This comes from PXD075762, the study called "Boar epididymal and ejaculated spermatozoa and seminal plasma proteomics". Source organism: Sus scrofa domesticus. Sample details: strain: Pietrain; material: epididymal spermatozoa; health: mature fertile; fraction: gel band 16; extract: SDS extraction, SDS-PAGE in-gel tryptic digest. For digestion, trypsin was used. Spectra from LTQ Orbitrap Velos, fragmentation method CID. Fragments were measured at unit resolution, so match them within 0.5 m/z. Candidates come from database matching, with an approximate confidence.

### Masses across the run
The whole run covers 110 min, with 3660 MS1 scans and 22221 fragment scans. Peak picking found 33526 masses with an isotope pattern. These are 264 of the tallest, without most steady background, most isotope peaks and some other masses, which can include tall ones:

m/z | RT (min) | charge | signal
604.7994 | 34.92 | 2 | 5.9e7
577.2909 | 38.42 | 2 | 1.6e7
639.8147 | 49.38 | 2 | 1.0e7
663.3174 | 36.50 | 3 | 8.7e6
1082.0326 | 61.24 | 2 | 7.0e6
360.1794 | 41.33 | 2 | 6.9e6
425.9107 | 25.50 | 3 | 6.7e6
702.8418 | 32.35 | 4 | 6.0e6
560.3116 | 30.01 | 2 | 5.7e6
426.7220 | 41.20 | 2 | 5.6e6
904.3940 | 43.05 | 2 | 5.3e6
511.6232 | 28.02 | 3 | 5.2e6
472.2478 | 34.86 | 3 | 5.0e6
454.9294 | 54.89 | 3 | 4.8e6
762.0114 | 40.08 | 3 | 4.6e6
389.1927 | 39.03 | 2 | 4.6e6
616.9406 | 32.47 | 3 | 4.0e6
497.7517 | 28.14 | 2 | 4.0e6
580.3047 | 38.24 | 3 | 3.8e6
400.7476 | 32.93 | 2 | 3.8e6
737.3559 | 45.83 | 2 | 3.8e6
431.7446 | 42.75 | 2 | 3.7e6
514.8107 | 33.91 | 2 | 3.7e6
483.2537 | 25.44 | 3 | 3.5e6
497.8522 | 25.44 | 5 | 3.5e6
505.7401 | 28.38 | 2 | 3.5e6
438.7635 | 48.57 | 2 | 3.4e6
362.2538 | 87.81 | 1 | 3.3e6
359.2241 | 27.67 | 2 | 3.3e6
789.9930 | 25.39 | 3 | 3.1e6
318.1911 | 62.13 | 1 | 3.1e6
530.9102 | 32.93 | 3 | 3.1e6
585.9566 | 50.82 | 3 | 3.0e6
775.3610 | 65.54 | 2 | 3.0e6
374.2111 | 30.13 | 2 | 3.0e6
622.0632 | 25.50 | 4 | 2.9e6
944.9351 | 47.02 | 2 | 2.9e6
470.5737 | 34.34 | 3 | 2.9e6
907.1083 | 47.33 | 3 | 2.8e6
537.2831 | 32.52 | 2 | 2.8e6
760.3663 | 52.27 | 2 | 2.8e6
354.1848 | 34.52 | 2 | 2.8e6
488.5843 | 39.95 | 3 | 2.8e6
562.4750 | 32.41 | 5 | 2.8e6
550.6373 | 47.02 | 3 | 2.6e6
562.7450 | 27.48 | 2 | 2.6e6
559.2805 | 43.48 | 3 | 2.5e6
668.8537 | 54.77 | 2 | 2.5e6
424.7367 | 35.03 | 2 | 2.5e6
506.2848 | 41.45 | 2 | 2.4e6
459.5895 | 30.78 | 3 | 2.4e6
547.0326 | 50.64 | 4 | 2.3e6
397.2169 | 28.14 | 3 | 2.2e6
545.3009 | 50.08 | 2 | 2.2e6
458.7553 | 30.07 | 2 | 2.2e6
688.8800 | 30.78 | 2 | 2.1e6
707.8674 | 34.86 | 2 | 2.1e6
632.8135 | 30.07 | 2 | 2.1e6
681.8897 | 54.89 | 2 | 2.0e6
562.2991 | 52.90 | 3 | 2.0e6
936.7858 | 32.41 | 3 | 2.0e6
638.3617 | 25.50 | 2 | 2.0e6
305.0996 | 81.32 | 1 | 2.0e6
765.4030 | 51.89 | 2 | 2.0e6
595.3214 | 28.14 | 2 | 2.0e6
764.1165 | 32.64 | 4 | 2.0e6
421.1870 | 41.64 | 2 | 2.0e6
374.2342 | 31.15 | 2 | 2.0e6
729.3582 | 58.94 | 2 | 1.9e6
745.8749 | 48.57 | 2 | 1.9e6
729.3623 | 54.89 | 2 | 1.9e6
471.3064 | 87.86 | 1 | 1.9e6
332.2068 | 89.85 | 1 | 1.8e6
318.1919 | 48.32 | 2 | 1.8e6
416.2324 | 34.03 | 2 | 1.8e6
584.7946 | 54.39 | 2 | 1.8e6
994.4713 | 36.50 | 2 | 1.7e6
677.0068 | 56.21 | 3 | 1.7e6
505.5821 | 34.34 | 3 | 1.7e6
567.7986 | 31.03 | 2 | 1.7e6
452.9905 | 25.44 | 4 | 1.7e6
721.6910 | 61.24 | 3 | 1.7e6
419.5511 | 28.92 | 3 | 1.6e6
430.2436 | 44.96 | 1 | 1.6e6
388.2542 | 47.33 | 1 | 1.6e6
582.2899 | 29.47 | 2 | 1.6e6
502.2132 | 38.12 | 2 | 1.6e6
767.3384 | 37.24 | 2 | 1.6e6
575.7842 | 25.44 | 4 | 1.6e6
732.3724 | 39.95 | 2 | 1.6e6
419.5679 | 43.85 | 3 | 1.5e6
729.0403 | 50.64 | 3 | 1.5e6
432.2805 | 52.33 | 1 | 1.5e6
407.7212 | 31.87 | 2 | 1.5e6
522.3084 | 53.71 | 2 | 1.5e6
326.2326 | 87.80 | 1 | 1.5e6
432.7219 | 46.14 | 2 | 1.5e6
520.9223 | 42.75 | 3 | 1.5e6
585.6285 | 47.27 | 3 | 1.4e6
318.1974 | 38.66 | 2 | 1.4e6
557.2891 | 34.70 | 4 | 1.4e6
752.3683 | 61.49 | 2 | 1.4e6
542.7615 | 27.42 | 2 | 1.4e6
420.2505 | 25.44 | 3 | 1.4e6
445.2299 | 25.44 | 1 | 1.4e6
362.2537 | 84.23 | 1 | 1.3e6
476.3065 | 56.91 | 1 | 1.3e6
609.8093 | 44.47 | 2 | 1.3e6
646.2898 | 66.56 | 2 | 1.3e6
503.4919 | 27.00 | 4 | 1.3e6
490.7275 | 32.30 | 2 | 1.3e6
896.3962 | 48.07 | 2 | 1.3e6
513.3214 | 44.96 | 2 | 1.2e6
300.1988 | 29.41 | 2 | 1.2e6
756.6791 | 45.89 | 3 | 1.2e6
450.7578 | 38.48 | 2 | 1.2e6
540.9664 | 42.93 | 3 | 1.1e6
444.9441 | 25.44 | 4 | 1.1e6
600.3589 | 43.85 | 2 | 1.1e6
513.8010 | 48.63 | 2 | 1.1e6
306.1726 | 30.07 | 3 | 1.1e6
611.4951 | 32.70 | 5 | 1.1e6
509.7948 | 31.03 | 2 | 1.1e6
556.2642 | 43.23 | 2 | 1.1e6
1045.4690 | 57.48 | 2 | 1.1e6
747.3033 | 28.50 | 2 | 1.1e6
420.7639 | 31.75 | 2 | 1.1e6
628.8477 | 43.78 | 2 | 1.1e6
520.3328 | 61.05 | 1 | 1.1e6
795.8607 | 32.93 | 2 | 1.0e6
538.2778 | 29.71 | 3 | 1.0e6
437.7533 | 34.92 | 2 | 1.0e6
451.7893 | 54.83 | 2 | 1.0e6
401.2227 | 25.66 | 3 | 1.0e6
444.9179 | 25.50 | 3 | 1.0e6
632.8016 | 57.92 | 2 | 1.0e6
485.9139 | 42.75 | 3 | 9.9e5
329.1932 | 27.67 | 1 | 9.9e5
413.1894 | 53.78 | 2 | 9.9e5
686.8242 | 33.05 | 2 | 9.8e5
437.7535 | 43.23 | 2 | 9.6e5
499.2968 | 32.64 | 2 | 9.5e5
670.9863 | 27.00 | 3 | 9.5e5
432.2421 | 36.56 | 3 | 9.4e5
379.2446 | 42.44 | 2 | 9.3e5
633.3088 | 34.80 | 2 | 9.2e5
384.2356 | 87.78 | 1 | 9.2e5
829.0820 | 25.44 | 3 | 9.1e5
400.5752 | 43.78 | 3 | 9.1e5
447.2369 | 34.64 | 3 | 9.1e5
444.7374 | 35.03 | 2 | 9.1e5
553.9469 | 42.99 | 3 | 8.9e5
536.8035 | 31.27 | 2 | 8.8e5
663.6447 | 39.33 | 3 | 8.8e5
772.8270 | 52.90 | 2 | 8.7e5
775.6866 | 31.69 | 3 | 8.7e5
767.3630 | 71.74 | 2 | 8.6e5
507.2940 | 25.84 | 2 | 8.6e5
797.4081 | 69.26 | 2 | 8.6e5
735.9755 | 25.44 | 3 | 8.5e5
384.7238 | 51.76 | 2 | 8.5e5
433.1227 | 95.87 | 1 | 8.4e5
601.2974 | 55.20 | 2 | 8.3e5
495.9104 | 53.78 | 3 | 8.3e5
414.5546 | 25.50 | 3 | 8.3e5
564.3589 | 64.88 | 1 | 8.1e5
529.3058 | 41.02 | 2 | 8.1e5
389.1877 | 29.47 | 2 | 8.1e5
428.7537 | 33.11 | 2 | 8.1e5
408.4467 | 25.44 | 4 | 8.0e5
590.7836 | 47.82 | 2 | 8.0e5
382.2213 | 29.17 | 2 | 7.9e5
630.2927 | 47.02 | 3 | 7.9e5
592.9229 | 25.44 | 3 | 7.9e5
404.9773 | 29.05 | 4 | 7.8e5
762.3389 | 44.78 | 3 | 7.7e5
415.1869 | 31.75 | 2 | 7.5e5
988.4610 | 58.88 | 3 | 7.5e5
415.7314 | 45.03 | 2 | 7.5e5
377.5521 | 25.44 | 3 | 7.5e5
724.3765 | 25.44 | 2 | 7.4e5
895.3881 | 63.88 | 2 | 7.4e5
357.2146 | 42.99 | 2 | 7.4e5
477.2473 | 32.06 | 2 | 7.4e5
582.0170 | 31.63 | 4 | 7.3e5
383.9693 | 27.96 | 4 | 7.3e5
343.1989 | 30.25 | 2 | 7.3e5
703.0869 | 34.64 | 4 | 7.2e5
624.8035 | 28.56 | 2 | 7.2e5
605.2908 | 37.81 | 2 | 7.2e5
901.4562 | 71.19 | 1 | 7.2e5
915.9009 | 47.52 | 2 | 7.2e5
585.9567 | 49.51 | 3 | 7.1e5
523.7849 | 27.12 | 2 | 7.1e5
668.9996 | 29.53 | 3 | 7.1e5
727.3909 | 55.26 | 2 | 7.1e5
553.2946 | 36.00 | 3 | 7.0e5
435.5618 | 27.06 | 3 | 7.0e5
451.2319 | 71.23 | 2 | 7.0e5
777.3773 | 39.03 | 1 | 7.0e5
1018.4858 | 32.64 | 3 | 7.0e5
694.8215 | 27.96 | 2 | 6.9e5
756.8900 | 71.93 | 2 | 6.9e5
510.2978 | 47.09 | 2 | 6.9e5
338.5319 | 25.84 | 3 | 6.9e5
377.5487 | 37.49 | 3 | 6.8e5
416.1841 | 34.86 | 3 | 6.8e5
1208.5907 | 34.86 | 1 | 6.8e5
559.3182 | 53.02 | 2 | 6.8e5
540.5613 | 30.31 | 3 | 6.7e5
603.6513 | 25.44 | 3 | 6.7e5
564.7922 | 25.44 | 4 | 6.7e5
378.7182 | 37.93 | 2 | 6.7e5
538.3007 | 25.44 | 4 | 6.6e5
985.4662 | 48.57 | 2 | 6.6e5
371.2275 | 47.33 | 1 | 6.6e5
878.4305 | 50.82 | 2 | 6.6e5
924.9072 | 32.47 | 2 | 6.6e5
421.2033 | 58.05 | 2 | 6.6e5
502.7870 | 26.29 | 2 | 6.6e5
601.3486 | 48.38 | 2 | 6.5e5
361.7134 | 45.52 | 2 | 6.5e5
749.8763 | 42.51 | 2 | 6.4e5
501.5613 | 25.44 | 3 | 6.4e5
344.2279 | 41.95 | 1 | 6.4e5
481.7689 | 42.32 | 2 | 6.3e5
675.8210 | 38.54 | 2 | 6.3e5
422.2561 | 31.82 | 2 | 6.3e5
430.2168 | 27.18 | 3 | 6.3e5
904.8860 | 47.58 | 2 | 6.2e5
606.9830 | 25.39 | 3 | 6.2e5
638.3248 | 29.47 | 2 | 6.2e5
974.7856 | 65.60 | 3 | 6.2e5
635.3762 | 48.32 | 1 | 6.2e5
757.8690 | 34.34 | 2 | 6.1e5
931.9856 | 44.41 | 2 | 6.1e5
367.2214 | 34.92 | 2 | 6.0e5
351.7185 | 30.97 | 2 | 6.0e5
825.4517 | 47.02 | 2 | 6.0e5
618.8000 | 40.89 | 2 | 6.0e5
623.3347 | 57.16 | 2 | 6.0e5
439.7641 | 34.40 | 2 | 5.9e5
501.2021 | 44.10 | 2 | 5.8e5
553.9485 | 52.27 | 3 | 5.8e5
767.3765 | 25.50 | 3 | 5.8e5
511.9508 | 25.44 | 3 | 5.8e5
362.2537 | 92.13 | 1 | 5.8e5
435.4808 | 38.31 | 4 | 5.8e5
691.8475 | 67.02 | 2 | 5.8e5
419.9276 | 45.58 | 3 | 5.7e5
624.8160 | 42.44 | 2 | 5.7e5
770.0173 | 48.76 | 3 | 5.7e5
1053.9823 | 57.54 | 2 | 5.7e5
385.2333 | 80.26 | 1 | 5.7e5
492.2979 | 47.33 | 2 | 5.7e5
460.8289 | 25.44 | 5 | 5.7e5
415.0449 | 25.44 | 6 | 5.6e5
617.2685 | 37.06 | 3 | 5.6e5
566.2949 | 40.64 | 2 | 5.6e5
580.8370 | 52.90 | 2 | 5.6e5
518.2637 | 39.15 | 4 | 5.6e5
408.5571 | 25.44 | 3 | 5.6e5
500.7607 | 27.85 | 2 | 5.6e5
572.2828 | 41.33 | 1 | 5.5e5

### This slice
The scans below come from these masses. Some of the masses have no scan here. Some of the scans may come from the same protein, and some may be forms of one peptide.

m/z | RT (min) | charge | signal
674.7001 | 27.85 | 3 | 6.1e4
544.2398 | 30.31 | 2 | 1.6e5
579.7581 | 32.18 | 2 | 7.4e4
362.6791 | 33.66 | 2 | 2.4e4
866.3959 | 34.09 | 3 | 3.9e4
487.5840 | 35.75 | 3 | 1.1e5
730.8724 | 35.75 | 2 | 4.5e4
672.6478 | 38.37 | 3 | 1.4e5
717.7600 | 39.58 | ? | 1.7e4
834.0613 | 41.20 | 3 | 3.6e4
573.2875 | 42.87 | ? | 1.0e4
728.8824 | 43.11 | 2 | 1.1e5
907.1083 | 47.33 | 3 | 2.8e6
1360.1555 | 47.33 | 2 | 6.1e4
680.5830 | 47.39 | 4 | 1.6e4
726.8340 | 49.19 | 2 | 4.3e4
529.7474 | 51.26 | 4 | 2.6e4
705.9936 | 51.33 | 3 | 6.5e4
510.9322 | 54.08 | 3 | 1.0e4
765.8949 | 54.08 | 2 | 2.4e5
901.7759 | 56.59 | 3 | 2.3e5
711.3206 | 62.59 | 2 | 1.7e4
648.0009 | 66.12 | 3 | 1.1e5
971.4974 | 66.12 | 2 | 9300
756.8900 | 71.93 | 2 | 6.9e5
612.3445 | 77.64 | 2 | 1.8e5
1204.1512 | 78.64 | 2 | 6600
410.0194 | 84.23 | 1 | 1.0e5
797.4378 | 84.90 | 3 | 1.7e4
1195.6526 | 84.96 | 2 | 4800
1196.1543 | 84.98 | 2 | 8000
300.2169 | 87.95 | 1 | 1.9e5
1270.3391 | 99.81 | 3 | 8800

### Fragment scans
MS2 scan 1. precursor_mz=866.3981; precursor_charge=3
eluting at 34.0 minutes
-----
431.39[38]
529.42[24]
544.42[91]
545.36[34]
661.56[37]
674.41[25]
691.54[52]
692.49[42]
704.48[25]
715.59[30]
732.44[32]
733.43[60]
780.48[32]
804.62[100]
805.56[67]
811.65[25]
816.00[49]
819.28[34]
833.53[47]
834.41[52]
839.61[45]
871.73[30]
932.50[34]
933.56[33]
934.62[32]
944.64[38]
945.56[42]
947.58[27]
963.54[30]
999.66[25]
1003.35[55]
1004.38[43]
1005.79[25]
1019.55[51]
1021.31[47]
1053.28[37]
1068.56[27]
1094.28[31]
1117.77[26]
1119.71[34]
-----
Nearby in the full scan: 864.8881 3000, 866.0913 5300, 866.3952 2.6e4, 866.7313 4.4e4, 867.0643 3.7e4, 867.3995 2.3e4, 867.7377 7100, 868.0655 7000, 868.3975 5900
Annotation: 804.62 is y6; 544.42 is y4; 805.56 is y6 M+1; 691.54 is y5; 833.53 is b14^2+; 945.56 is b8; 431.39 is y3; 545.36 is y4 M+1; 932.50 is y7; 674.41 is y5-NH3 or b11-H2O^2+; 529.42 is b4-NH3
Call: EREMVATQQEM[Dioxidation]NDAQLM[Oxidation]LQQR
Confidence in the match: weak

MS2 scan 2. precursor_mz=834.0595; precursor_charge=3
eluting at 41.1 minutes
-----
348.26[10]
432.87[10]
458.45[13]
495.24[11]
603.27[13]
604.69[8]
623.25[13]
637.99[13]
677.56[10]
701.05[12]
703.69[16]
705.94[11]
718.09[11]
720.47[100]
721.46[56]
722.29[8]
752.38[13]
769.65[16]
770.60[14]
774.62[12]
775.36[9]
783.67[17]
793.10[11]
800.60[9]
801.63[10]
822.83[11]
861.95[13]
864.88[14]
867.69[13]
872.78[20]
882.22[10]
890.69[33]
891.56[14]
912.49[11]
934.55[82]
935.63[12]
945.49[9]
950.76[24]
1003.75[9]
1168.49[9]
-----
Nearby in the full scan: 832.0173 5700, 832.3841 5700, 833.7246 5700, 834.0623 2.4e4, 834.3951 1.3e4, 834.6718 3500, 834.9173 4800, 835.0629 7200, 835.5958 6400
Annotation: 720.47 is y6; 934.55 is y8; 721.46 is y6 M+1; 890.69 is b15^2+; 783.67 is b13^2+; 703.69 is y12^2+; 603.27 is b10-H2O^2+; 623.25 is y5; 935.63 is y8 M+1; 774.62 is b13-H2O^2+; 718.09 is b12-H2O^2+ or b18^3+; 495.24 is y4; 348.26 is y3; 432.87 is b7^2+
Call: RM[Oxidation]EKSTDTEEDNITLPQFSNK picked at isotope +1
Confidence in the match: moderate
Next best: RM[Oxidation]EKSTDTEEDN[Deamidated]ITLPQFSNK - very weak

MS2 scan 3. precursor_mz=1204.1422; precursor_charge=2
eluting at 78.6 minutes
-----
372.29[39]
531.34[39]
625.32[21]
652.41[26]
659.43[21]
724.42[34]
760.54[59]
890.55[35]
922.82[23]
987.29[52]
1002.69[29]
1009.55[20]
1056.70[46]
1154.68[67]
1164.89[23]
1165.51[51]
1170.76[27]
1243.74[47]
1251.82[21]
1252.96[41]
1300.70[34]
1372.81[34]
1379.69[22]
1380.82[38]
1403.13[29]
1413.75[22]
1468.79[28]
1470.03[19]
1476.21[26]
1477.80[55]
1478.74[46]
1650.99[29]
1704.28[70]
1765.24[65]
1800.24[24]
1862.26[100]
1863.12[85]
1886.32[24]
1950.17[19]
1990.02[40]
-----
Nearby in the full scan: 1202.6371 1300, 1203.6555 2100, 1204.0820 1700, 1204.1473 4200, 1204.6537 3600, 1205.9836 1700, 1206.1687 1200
Annotation: 1862.26 is y18; 1863.12 is y18 M+1; 1765.24 is y17; 760.54 is y7; 1477.80 is b14; 1243.74 is b12; 1478.74 is b14 M+1; 1990.02 is b19; 531.34 is y5; 1380.82 is y13; 1372.81 is b13-H2O; 922.82 is y18-H2O^2+ or b9-H2O; 1164.89 is y11; 1251.82 is y12; 659.43 is y6; 625.32 is b6-H2O; 1009.55 is b10-H2O
Call: TPFISPLLASQ[Deamidated]SM[Oxidation]SIGTQIGTLK
Confidence in the match: moderate

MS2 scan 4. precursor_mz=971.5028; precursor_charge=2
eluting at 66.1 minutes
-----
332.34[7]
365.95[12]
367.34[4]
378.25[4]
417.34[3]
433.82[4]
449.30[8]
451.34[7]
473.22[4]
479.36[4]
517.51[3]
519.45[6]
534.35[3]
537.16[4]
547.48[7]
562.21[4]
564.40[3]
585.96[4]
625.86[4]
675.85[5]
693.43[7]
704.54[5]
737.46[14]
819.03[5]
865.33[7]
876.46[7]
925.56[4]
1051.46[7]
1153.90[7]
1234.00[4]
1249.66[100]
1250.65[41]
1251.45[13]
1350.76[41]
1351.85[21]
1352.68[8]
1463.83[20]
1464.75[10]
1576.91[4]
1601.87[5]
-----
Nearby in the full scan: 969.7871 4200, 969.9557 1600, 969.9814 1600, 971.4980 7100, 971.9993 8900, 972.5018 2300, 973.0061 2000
Annotation: 1249.66 is y10; 1350.76 is y11; 1250.65 is y10 M+1; 1351.85 is y11 M+1; 1463.83 is y12; 737.46 is y6; 365.95 is b3; 1464.75 is y12 M+1; 865.33 is y7; 693.43 is b6; 451.34 is a4; 1051.46 is y8; 675.85 is y11^2+; 537.16 is y4; 479.36 is b4; 1576.91 is y13; 564.40 is a5
Call: FFALLTPTWKAETTC[Carbamidomethyl]R
Confidence in the match: very strong

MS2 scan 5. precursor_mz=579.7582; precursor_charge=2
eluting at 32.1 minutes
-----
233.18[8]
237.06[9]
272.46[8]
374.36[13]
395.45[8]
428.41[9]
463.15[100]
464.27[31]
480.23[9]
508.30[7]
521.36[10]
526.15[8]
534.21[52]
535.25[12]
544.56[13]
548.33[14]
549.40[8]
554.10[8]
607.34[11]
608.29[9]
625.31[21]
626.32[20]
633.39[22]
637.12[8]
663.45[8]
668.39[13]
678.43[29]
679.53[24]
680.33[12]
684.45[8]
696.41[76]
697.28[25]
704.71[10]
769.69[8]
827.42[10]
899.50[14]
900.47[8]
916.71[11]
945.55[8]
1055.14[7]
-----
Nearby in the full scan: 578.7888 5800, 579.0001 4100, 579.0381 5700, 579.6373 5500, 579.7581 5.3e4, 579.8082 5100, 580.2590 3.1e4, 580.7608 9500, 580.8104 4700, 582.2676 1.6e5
Annotation: 463.15 is y4; 696.41 is b8; 534.21 is y5; 464.27 is y4 M+1; 678.43 is b8-H2O; 697.28 is b8 M+1; 633.39 is y6; 625.31 is b7; 668.39 is a8; 535.25 is y5 M+1; 607.34 is b7-H2O; 237.06 is y2; 526.15 is b6; 508.30 is b6-H2O
Call: GQGPGEVAPEM[Oxidation]A
Confidence in the match: strong

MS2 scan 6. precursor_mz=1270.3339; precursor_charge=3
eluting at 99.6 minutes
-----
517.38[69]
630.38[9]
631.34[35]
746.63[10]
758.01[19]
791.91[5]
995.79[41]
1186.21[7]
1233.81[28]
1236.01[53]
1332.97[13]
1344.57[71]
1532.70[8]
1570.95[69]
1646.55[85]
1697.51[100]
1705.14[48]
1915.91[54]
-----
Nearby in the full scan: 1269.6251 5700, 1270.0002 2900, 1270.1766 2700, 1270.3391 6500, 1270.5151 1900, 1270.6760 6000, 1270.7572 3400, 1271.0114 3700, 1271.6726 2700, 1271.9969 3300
Annotation: 1697.51 is b31^2+; 1646.55 is b30^2+; 1344.57 is b25-H2O^2+; 517.38 is y5; 1233.81 is y11; 758.01 is y14-H2O^2+ or b15^2+; 1332.97 is y12; 630.38 is y6; 1532.70 is y14
Call: AQ[Deamidated]SPGSLLQLPHVDALLVLC[Carbamidomethyl]YSIVENTC[Carbamidomethyl]VITPTAK
Confidence in the match: very weak
Next best: AQSPGSLLQ[Deamidated]LPHVDALLVLC[Carbamidomethyl]YSIVENTC[Carbamidomethyl]VITPTAK - very weak; AQSPGSLLQLPHVDALLVLC[Carbamidomethyl]YSIVENTC[Carbamidomethyl]VITPTAK picked at isotope +1 - very weak; AQSPGSLLQLPHVDALLVLC[Carbamidomethyl]YSIVEN[Deamidated]TC[Carbamidomethyl]VITPTAK - very weak

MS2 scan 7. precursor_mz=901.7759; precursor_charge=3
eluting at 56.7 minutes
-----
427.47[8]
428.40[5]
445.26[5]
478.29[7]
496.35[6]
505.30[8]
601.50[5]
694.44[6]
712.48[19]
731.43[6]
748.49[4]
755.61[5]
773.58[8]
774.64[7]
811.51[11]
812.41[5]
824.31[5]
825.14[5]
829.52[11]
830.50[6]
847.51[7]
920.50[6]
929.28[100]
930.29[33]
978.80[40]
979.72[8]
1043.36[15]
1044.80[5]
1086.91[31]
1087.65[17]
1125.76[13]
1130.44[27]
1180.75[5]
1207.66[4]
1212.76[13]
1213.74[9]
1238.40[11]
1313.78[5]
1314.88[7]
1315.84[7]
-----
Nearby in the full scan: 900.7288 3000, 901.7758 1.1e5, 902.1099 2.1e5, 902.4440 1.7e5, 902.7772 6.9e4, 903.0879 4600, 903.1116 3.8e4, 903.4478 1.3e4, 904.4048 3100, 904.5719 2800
Annotation: 929.28 is y18^2+; 978.80 is y19^2+; 1086.91 is y21^2+; 1130.44 is y22^2+; 1043.36 is y20^2+; 1212.76 is y12; 1125.76 is y11; 829.52 is b16-H2O^2+ or b8-H2O; 1238.40 is y24^2+; 1213.74 is y12 M+1; 773.58 is y15^2+; 505.30 is y5; 847.51 is b8; 824.31 is y16^2+; 445.26 is b4; 1313.78 is y13; 1180.75 is y23^2+; 755.61 is y7; 748.49 is b7
Call: EVDTSSEVPITTMTSPVSSHITATGR
Confidence in the match: very strong

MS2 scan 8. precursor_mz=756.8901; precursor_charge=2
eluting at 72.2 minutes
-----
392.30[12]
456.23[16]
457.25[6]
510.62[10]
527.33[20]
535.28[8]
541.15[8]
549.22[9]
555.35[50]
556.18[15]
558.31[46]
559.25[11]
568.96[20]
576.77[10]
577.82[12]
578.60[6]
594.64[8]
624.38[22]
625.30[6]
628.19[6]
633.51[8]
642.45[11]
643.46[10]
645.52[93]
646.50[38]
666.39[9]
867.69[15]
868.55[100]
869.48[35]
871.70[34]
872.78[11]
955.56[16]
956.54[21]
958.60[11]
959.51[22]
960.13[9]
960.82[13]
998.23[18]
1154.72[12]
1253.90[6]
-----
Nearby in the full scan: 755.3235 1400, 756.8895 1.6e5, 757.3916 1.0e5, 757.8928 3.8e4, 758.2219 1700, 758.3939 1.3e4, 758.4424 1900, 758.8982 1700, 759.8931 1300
Annotation: 868.55 is b8; 645.52 is y6; 555.35 is b5; 558.31 is y5; 646.50 is y6 M+1; 869.48 is b8 M+1; 871.70 is y8; 624.38 is b6-H2O; 527.33 is a5; 955.56 is b9; 456.23 is b4; 556.18 is b5 M+1; 1154.72 is y11; 559.25 is y5 M+1; 872.78 is y8 M+1; 642.45 is b6; 958.60 is y9; 457.25 is b4 M+1; 1253.90 is b12
Call: C[Pyro-carbamidomethyl]SQPVSILSPNSLK
Confidence in the match: moderate

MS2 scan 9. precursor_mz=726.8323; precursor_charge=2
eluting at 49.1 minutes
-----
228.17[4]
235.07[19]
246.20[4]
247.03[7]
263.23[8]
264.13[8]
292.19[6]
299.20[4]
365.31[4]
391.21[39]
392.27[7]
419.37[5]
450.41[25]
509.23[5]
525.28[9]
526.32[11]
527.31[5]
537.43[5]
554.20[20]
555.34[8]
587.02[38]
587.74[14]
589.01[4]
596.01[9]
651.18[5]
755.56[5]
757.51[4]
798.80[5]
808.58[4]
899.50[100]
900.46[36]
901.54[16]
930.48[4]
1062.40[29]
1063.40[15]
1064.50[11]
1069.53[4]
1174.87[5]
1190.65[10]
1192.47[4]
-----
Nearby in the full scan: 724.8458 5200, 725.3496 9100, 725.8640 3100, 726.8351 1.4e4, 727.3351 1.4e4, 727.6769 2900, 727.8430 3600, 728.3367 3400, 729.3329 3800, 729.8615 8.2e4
Annotation: 899.50 is y7; 391.21 is b3; 900.46 is y7 M+1; 1062.40 is y8; 450.41 is y7^2+; 554.20 is b4; 235.07 is a2; 1063.40 is y8 M+1; 526.32 is a4; 1190.65 is y9; 525.28 is y4; 596.01 is y9^2+; 263.23 is b2; 555.34 is b4 M+1; 392.27 is b3 M+1; 651.18 is b5; 537.43 is b4-NH3; 365.31 is y3
Call: YVQYPNYC[Carbamidomethyl]AFK
Confidence in the match: very strong

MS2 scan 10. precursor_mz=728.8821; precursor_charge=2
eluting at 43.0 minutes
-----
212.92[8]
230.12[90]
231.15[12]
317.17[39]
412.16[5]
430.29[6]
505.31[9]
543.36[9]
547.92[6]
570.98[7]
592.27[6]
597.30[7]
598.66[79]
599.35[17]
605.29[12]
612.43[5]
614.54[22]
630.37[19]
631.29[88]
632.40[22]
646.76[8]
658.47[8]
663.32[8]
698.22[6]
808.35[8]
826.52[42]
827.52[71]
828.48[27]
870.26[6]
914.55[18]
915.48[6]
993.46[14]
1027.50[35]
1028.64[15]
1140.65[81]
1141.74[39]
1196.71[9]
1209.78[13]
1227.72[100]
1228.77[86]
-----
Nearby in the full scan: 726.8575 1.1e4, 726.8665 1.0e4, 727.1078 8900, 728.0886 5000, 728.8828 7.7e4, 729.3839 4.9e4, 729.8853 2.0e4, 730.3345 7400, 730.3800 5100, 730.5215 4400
Annotation: 1227.72 is b11; 230.12 is y2; 631.29 is b5; 1228.77 is b11 M+1; 1140.65 is b10; 827.52 is b7; 826.52 is y8; 317.17 is y3; 1141.74 is b10 M+1; 1027.50 is b9; 828.48 is b7 M+1; 632.40 is b5 M+1; 614.54 is b11^2+; 630.37 is y6; 914.55 is b8; 1028.64 is b9 M+1; 1209.78 is b11-H2O; 505.31 is b9-H2O^2+; 543.36 is y5; 808.35 is y8-H2O; 570.98 is b10^2+; 915.48 is b8 M+1; 430.29 is y4; 612.43 is y6-H2O; 412.16 is y4-H2O
Call: VRC[Carbamidomethyl]SQPVSILSPN
Confidence in the match: very strong

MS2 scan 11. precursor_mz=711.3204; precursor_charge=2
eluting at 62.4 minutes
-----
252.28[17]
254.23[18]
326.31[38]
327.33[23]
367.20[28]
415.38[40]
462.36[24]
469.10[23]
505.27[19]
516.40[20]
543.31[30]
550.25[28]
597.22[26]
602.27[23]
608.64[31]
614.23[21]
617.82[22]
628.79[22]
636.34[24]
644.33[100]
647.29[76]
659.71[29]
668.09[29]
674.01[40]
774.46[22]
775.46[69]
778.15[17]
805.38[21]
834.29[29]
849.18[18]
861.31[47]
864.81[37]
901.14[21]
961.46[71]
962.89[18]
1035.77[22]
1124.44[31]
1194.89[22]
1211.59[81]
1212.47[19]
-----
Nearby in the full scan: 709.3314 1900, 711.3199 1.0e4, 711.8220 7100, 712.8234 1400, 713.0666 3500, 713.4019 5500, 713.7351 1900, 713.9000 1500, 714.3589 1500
Annotation: 644.33 is y6; 1211.59 is y10; 647.29 is b5; 961.46 is y8; 775.46 is y7; 674.01 is b11^2+; 326.31 is y3; 1124.44 is y9; 543.31 is y5; 1212.47 is y10 M+1
Call: PLSYWMTGC[Carbamidomethyl]HLG
Confidence in the match: very strong

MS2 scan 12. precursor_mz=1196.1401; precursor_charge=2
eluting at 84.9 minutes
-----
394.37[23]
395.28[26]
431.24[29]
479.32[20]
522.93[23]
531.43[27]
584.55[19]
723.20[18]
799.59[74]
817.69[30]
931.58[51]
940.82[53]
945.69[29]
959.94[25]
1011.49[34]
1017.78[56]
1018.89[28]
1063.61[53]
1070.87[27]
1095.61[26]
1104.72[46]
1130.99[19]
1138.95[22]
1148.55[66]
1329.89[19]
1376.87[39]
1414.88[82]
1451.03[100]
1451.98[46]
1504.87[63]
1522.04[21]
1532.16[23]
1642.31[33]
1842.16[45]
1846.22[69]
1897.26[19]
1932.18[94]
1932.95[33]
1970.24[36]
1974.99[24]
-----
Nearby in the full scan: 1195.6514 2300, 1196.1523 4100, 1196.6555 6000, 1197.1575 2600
Annotation: 1846.22 is y18; 1148.55 is y11; 1017.78 is y10; 940.82 is b9; 817.69 is y8; 1018.89 is y10 M+1; 531.43 is y5; 1138.95 is b11-H2O
Call: TPFISPLLASQ[Deamidated]SMSIGTQIGTLK
Confidence in the match: weak
Next best: TPFISPLLASQSMSIGTQIGTLK picked at isotope +1 - very weak

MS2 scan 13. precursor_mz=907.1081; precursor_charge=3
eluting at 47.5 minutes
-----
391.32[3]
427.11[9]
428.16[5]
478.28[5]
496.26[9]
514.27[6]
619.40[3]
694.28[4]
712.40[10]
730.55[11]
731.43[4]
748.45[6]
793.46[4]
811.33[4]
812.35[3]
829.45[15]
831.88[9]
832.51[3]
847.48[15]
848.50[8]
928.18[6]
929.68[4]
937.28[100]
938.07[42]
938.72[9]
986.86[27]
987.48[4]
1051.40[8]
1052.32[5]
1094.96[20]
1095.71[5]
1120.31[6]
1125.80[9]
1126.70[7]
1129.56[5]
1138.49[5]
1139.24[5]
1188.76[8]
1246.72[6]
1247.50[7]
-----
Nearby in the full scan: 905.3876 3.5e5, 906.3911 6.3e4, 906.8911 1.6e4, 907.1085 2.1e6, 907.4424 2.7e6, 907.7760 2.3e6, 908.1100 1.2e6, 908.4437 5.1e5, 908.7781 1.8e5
Relative to scan 7, this peptide measures about 16.00 Da heavier. Recurring here: scan 7's b7, b8 and y11. Moved by the same mass, divided by the ion's charge: scan 7's y16^2+ to 831.88, y18^2+ to 937.28, y19^2+ to 986.86, y21^2+ to 1094.96, y22^2+ to 1138.49.
Annotation: 937.28 is y18^2+; 986.86 is y19^2+; 1094.96 is y21^2+; 829.45 is b8-H2O; 847.48 is b8; 427.11 is b4-H2O; 831.88 is y16^2+; 1125.80 is y11; 848.50 is b8 M+1; 1051.40 is y20^2+ or b20^2+; 1188.76 is y23^2+; 1126.70 is y11 M+1; 928.18 is y18-H2O^2+; 748.45 is b7; 514.27 is b5-H2O; 1138.49 is y22^2+; 929.68 is y9; 619.40 is b6
Call: EVDTSSEVPITTM[Oxidation]TSPVSSHITATGR
Confidence in the match: strong

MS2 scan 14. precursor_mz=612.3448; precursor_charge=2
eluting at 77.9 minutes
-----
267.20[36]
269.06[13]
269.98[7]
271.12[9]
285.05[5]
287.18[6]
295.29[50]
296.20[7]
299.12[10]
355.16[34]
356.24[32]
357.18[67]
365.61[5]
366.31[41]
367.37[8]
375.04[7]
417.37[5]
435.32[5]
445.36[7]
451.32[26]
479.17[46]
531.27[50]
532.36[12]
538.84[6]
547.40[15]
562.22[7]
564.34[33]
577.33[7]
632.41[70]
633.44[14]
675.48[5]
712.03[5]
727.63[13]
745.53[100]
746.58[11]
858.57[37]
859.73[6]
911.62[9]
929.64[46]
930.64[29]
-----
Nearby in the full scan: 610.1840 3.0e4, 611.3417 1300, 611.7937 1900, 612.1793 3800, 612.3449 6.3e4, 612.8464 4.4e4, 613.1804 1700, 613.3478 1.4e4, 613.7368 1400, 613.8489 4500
Relative to scan 4, this peptide measures about 718.32 Da lighter. Shared peaks include that scan's b3. Moved by the same mass: that scan's y10 to 531.27 (y4 here), y11 to 632.41 (y5 here), y12 to 745.53 (y6 here), y13 to 858.57 (y7 here).
Annotation: 745.53 is y6; 632.41 is y5; 295.29 is b2; 531.27 is y4; 929.64 is y8; 366.31 is b3; 858.57 is y7; 267.20 is a2; 930.64 is y8 M+1; 451.32 is a4; 633.44 is y5 M+1; 532.36 is y4 M+1; 746.58 is y6 M+1; 911.62 is y8-H2O; 367.37 is b3 M+1; 538.84 is y9^2+; 859.73 is y7 M+1; 675.48 is b6-H2O; 417.37 is y3-NH3
Call: FFALLTPTWK
Confidence in the match: very strong

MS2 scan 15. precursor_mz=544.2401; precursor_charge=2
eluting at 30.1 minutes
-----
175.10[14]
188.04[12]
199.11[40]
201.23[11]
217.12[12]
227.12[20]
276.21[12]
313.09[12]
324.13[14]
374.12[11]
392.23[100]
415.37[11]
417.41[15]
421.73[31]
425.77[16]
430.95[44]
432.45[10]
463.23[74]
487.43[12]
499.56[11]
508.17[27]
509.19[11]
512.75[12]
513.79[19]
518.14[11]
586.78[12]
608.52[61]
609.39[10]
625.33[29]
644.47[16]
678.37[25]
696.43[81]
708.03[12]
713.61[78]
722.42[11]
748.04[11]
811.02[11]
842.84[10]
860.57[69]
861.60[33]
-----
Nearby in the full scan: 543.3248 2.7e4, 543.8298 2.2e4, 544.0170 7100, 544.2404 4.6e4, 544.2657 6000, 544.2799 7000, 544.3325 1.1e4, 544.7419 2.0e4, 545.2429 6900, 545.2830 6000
Compared with scan 5, the neutral mass is about 71.04 Da lighter. The peaks in common include that scan's b7 and b8. Shifted by that mass: that scan's y4 to 392.23 (y3 here), y5 to 463.23 (y4 here).
Annotation: 392.23 is y3; 696.43 is b8; 463.23 is y4; 625.33 is b7; 508.17 is b6-H2O; 678.37 is b8-H2O; 374.12 is y3-H2O; 509.19 is b6-H2O M+1
Call: GQGPGEVAPEM[Oxidation]
Confidence in the match: moderate

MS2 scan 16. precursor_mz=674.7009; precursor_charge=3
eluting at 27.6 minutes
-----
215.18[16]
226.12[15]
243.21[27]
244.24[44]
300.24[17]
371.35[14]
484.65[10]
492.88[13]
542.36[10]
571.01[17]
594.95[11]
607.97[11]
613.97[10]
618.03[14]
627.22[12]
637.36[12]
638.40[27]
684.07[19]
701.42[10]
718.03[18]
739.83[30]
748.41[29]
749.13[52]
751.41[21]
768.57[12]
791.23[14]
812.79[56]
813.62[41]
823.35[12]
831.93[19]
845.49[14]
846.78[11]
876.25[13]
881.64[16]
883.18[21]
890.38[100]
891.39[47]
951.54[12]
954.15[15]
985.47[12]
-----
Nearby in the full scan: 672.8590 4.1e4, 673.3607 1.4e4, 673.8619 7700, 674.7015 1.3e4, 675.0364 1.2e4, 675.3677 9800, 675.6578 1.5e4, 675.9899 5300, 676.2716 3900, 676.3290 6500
Annotation: 890.38 is b16^2+ or y16^2+; 812.79 is y14^2+; 244.24 is y2; 748.41 is y13^2+; 243.21 is b2; 638.40 is b6-H2O; 684.07 is y12^2+; 718.03 is b13^2+; 300.24 is b3; 215.18 is a2; 226.12 is y2-H2O or b2-NH3; 492.88 is y9^2+; 768.57 is y7-H2O; 637.36 is y17^3+; 542.36 is y14^3+
Call: LEGVKEPERTPVVSQEPK
Confidence in the match: very strong

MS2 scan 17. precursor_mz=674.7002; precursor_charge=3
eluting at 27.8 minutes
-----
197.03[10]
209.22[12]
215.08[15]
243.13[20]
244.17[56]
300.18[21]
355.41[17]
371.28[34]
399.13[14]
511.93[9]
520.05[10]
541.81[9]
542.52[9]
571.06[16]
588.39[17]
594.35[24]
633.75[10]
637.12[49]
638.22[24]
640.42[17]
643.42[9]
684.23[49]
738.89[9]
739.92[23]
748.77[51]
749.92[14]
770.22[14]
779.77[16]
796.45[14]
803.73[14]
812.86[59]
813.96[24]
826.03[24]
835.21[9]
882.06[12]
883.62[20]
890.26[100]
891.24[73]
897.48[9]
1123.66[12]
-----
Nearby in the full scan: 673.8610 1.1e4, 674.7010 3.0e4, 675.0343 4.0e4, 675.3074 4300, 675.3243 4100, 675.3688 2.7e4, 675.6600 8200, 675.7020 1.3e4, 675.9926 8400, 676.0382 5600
The same precursor as scan 16 and at about the same time. Shared peaks include that scan's b2, b3, y2, y12^2+, y13^2+, y14^2+ and y17^3+.
Annotation: 890.26 is b16^2+ or y16^2+; 812.86 is y14^2+; 244.17 is y2; 748.77 is y13^2+; 684.23 is y12^2+; 637.12 is y17^3+; 371.28 is a4; 300.18 is b3; 243.13 is b2; 883.62 is y8; 588.39 is y5; 571.06 is y10^2+; 215.08 is a2; 399.13 is b4; 1123.66 is y10-NH3; 520.05 is b9^2+
Call: LEGVKEPERTPVVSQEPK
Confidence in the match: very strong

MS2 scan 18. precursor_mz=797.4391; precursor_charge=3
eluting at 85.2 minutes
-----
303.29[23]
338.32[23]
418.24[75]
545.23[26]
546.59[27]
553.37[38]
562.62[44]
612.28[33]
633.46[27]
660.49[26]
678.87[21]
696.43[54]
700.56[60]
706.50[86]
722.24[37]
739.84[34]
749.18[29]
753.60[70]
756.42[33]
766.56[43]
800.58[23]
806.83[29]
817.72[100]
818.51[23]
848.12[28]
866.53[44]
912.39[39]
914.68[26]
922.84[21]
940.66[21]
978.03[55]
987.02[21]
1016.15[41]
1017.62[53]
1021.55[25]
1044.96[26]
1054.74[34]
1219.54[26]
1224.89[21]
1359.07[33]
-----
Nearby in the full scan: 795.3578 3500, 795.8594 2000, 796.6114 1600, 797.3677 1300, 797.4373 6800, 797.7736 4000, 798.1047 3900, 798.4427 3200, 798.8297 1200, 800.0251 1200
Annotation: 817.72 is y8 or y16^2+; 418.24 is y4; 978.03 is b19-H2O^2+; 1017.62 is y10; 866.53 is b17^2+; 722.24 is b14-H2O^2+; 756.42 is b7; 806.83 is b16-H2O^2+; 800.58 is y8-NH3; 987.02 is b19^2+; 922.84 is y18^2+; 940.66 is b9
Call: TPFISPLLASQSMSIGTQIGTLK
Confidence in the match: strong

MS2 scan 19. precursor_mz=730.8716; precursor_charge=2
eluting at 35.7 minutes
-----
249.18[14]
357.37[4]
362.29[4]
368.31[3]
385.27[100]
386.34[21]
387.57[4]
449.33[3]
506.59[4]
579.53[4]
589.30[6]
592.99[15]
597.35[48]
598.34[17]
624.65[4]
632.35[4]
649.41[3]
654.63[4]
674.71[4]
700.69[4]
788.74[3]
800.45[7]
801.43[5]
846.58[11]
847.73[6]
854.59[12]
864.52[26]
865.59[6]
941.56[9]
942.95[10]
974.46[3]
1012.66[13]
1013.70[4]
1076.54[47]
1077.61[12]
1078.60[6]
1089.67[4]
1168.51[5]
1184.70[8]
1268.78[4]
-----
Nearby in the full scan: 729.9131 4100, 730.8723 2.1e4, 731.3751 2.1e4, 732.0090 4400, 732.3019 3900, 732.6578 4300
Annotation: 385.27 is y3; 597.35 is y5; 1076.54 is b10; 864.52 is b8; 386.34 is y3 M+1; 598.34 is y5 M+1; 592.99 is y11^2+; 249.18 is a2; 1012.66 is y9; 854.59 is y7; 1077.61 is b10 M+1; 846.58 is b8-H2O; 941.56 is y8; 1184.70 is y11; 865.59 is b8 M+1; 589.30 is b6-H2O; 847.73 is b8-H2O M+1; 1013.70 is y9 M+1; 1268.78 is b12-H2O; 449.33 is b4; 649.41 is y12^2+
Call: YLGDASKEPDPLR
Confidence in the match: very strong

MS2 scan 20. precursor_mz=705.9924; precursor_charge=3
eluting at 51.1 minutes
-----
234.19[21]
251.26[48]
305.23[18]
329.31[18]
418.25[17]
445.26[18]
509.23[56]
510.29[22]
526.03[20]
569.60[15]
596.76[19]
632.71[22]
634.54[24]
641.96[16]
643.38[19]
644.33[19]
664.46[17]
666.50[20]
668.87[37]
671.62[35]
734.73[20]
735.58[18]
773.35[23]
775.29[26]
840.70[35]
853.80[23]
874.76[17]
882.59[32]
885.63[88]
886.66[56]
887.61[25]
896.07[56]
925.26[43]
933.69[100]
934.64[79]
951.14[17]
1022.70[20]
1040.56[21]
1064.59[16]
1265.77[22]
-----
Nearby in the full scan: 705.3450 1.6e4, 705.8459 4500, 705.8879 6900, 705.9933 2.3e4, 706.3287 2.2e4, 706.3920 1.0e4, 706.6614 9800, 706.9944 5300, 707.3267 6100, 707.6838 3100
Annotation: 933.69 is y16^2+; 896.07 is b15^2+; 251.26 is b2; 671.62 is b11^2+; 775.29 is y7; 853.80 is y15^2+; 643.38 is b16^3+; 569.60 is y15^3+ or b10-H2O^2+
Call: LHC[Carbamidomethyl]AGRPLSYWMTGC[Carbamidomethyl]HLG
Confidence in the match: strong

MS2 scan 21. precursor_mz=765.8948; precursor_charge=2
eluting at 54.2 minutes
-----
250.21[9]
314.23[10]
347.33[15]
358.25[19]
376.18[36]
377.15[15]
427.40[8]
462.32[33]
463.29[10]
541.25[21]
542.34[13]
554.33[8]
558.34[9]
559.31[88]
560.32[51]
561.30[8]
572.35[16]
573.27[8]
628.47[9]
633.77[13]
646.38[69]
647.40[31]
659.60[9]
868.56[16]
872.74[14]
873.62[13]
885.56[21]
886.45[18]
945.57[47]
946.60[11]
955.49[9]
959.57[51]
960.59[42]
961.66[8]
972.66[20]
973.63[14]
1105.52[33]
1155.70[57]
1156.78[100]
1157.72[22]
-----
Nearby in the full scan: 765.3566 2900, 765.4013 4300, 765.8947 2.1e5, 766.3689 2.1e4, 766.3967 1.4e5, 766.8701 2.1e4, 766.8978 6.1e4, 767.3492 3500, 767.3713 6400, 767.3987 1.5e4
Annotation: 559.31 is y5; 646.38 is y6; 1155.70 is y11; 959.57 is y9; 376.18 is b3; 462.32 is y4; 647.40 is y6 M+1; 885.56 is b8; 972.66 is b9; 358.25 is b3-H2O; 572.35 is b5; 868.56 is b8-NH3; 347.33 is y3; 973.63 is b9 M+1; 463.29 is y4 M+1; 955.49 is b9-NH3; 628.47 is y6-H2O; 554.33 is b5-H2O
Call: C[Carbamidomethyl]SQPVSILSPN[Deamidated]SLK
Confidence in the match: strong

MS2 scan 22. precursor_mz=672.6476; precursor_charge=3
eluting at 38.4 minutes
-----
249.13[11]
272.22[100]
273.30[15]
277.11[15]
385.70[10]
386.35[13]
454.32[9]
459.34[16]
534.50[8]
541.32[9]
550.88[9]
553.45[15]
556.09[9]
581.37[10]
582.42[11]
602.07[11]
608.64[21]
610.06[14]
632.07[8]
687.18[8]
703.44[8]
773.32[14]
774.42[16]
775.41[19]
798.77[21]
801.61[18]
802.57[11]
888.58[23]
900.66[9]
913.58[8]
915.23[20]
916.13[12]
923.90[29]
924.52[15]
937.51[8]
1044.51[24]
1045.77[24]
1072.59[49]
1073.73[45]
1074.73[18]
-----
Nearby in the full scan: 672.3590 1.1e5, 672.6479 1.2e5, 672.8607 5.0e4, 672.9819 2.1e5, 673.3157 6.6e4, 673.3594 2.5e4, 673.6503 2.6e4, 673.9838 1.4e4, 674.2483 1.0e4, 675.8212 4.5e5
Annotation: 581.37 is b19^3+; 556.09 is y5; 550.88 is b13^2+; 703.44 is y6; 687.18 is y15^2+
Call: AFTHSVAASGGGGVNM[Oxidation]GSHQK
Confidence in the match: very weak

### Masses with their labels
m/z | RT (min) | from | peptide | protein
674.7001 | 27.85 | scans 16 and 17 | LEGVKEPERTPVVSQEPK | CABYR
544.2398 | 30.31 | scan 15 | GQGPGEVAPEM[Oxidation] (uncertain) | NDUFB7, if the peptide is right
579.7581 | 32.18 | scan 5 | GQGPGEVAPEM[Oxidation]A | NDUFB7
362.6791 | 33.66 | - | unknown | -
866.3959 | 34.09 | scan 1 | EREMVATQQEM[Dioxidation]NDAQLM[Oxidation]LQQR (only a guess) | NDUFB7, if the peptide is right
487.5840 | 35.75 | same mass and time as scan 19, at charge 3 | YLGDASKEPDPLR | NDUFB7
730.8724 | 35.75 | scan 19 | YLGDASKEPDPLR | NDUFB7
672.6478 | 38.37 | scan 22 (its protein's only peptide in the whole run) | AFTHSVAASGGGGVNM[Oxidation]GSHQK (only a guess) | ADD3, if the peptide is right (rests on one peptide)
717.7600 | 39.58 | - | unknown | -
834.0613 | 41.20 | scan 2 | RM[Oxidation]EKSTDTEEDNITLPQFSNK picked at isotope +1 (uncertain) | CABYR, if the peptide is right
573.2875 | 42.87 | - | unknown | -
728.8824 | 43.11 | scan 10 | VRC[Carbamidomethyl]SQPVSILSPN | ACRBP
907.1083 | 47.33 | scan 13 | EVDTSSEVPITTM[Oxidation]TSPVSSHITATGR | ACRBP
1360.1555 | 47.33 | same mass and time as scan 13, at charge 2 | EVDTSSEVPITTM[Oxidation]TSPVSSHITATGR | ACRBP
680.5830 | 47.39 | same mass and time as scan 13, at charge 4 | EVDTSSEVPITTM[Oxidation]TSPVSSHITATGR | ACRBP
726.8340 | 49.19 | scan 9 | YVQYPNYC[Carbamidomethyl]AFK | ACRBP
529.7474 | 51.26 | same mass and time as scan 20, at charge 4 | LHC[Carbamidomethyl]AGRPLSYWMTGC[Carbamidomethyl]HLG | LYZL6
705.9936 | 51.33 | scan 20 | LHC[Carbamidomethyl]AGRPLSYWMTGC[Carbamidomethyl]HLG | LYZL6
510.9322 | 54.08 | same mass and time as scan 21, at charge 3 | C[Carbamidomethyl]SQPVSILSPN[Deamidated]SLK | ACRBP
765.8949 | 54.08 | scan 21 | C[Carbamidomethyl]SQPVSILSPN[Deamidated]SLK | ACRBP
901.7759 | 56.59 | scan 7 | EVDTSSEVPITTMTSPVSSHITATGR | ACRBP
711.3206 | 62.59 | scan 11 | PLSYWMTGC[Carbamidomethyl]HLG | LYZL6
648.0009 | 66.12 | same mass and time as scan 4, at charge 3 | FFALLTPTWKAETTC[Carbamidomethyl]R | ACRBP
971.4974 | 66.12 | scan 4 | FFALLTPTWKAETTC[Carbamidomethyl]R | ACRBP
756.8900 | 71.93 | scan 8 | C[Pyro-carbamidomethyl]SQPVSILSPNSLK (uncertain) | ACRBP, if the peptide is right
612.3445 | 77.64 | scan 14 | FFALLTPTWK | ACRBP
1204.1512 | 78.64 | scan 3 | TPFISPLLASQ[Deamidated]SM[Oxidation]SIGTQIGTLK (uncertain) | ACRBP, if the peptide is right
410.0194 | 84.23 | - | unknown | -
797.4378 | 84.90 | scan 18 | TPFISPLLASQSMSIGTQIGTLK | ACRBP
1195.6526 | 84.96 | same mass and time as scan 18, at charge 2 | TPFISPLLASQSMSIGTQIGTLK | ACRBP
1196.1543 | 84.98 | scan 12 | TPFISPLLASQ[Deamidated]SMSIGTQIGTLK (only a guess) | ACRBP, if the peptide is right
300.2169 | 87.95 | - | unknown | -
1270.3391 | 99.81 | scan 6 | AQ[Deamidated]SPGSLLQLPHVDALLVLC[Carbamidomethyl]YSIVENTC[Carbamidomethyl]VITPTAK (only a guess) | ACRBP, if the peptide is right

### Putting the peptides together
- Scans 4, 7, 9, 10, 13, 14, 18 and 21: 7 peptides of Acrosin-binding protein (ACRBP, Q29016). These scans cover residues 46-61, 121-162, 398-420 and 477-487 of its 539 residues. Scans 3, 6, 8 and 12 may belong here too.
- Scans 5 and 19: 2 peptides of NADH dehydrogenase [ubiquinone] 1 beta subcomplex subunit 7 (NDUFB7, F1SCH1). These scans cover residues 9-21 and 125-136 of its 137 residues. Scans 1 and 15 may belong here too.
- Scans 11 and 20: 2 peptides of Lysozyme like 6 (LYZL6, A0A8D0MBH6). These scans cover residues 131-148 of its 148 residues.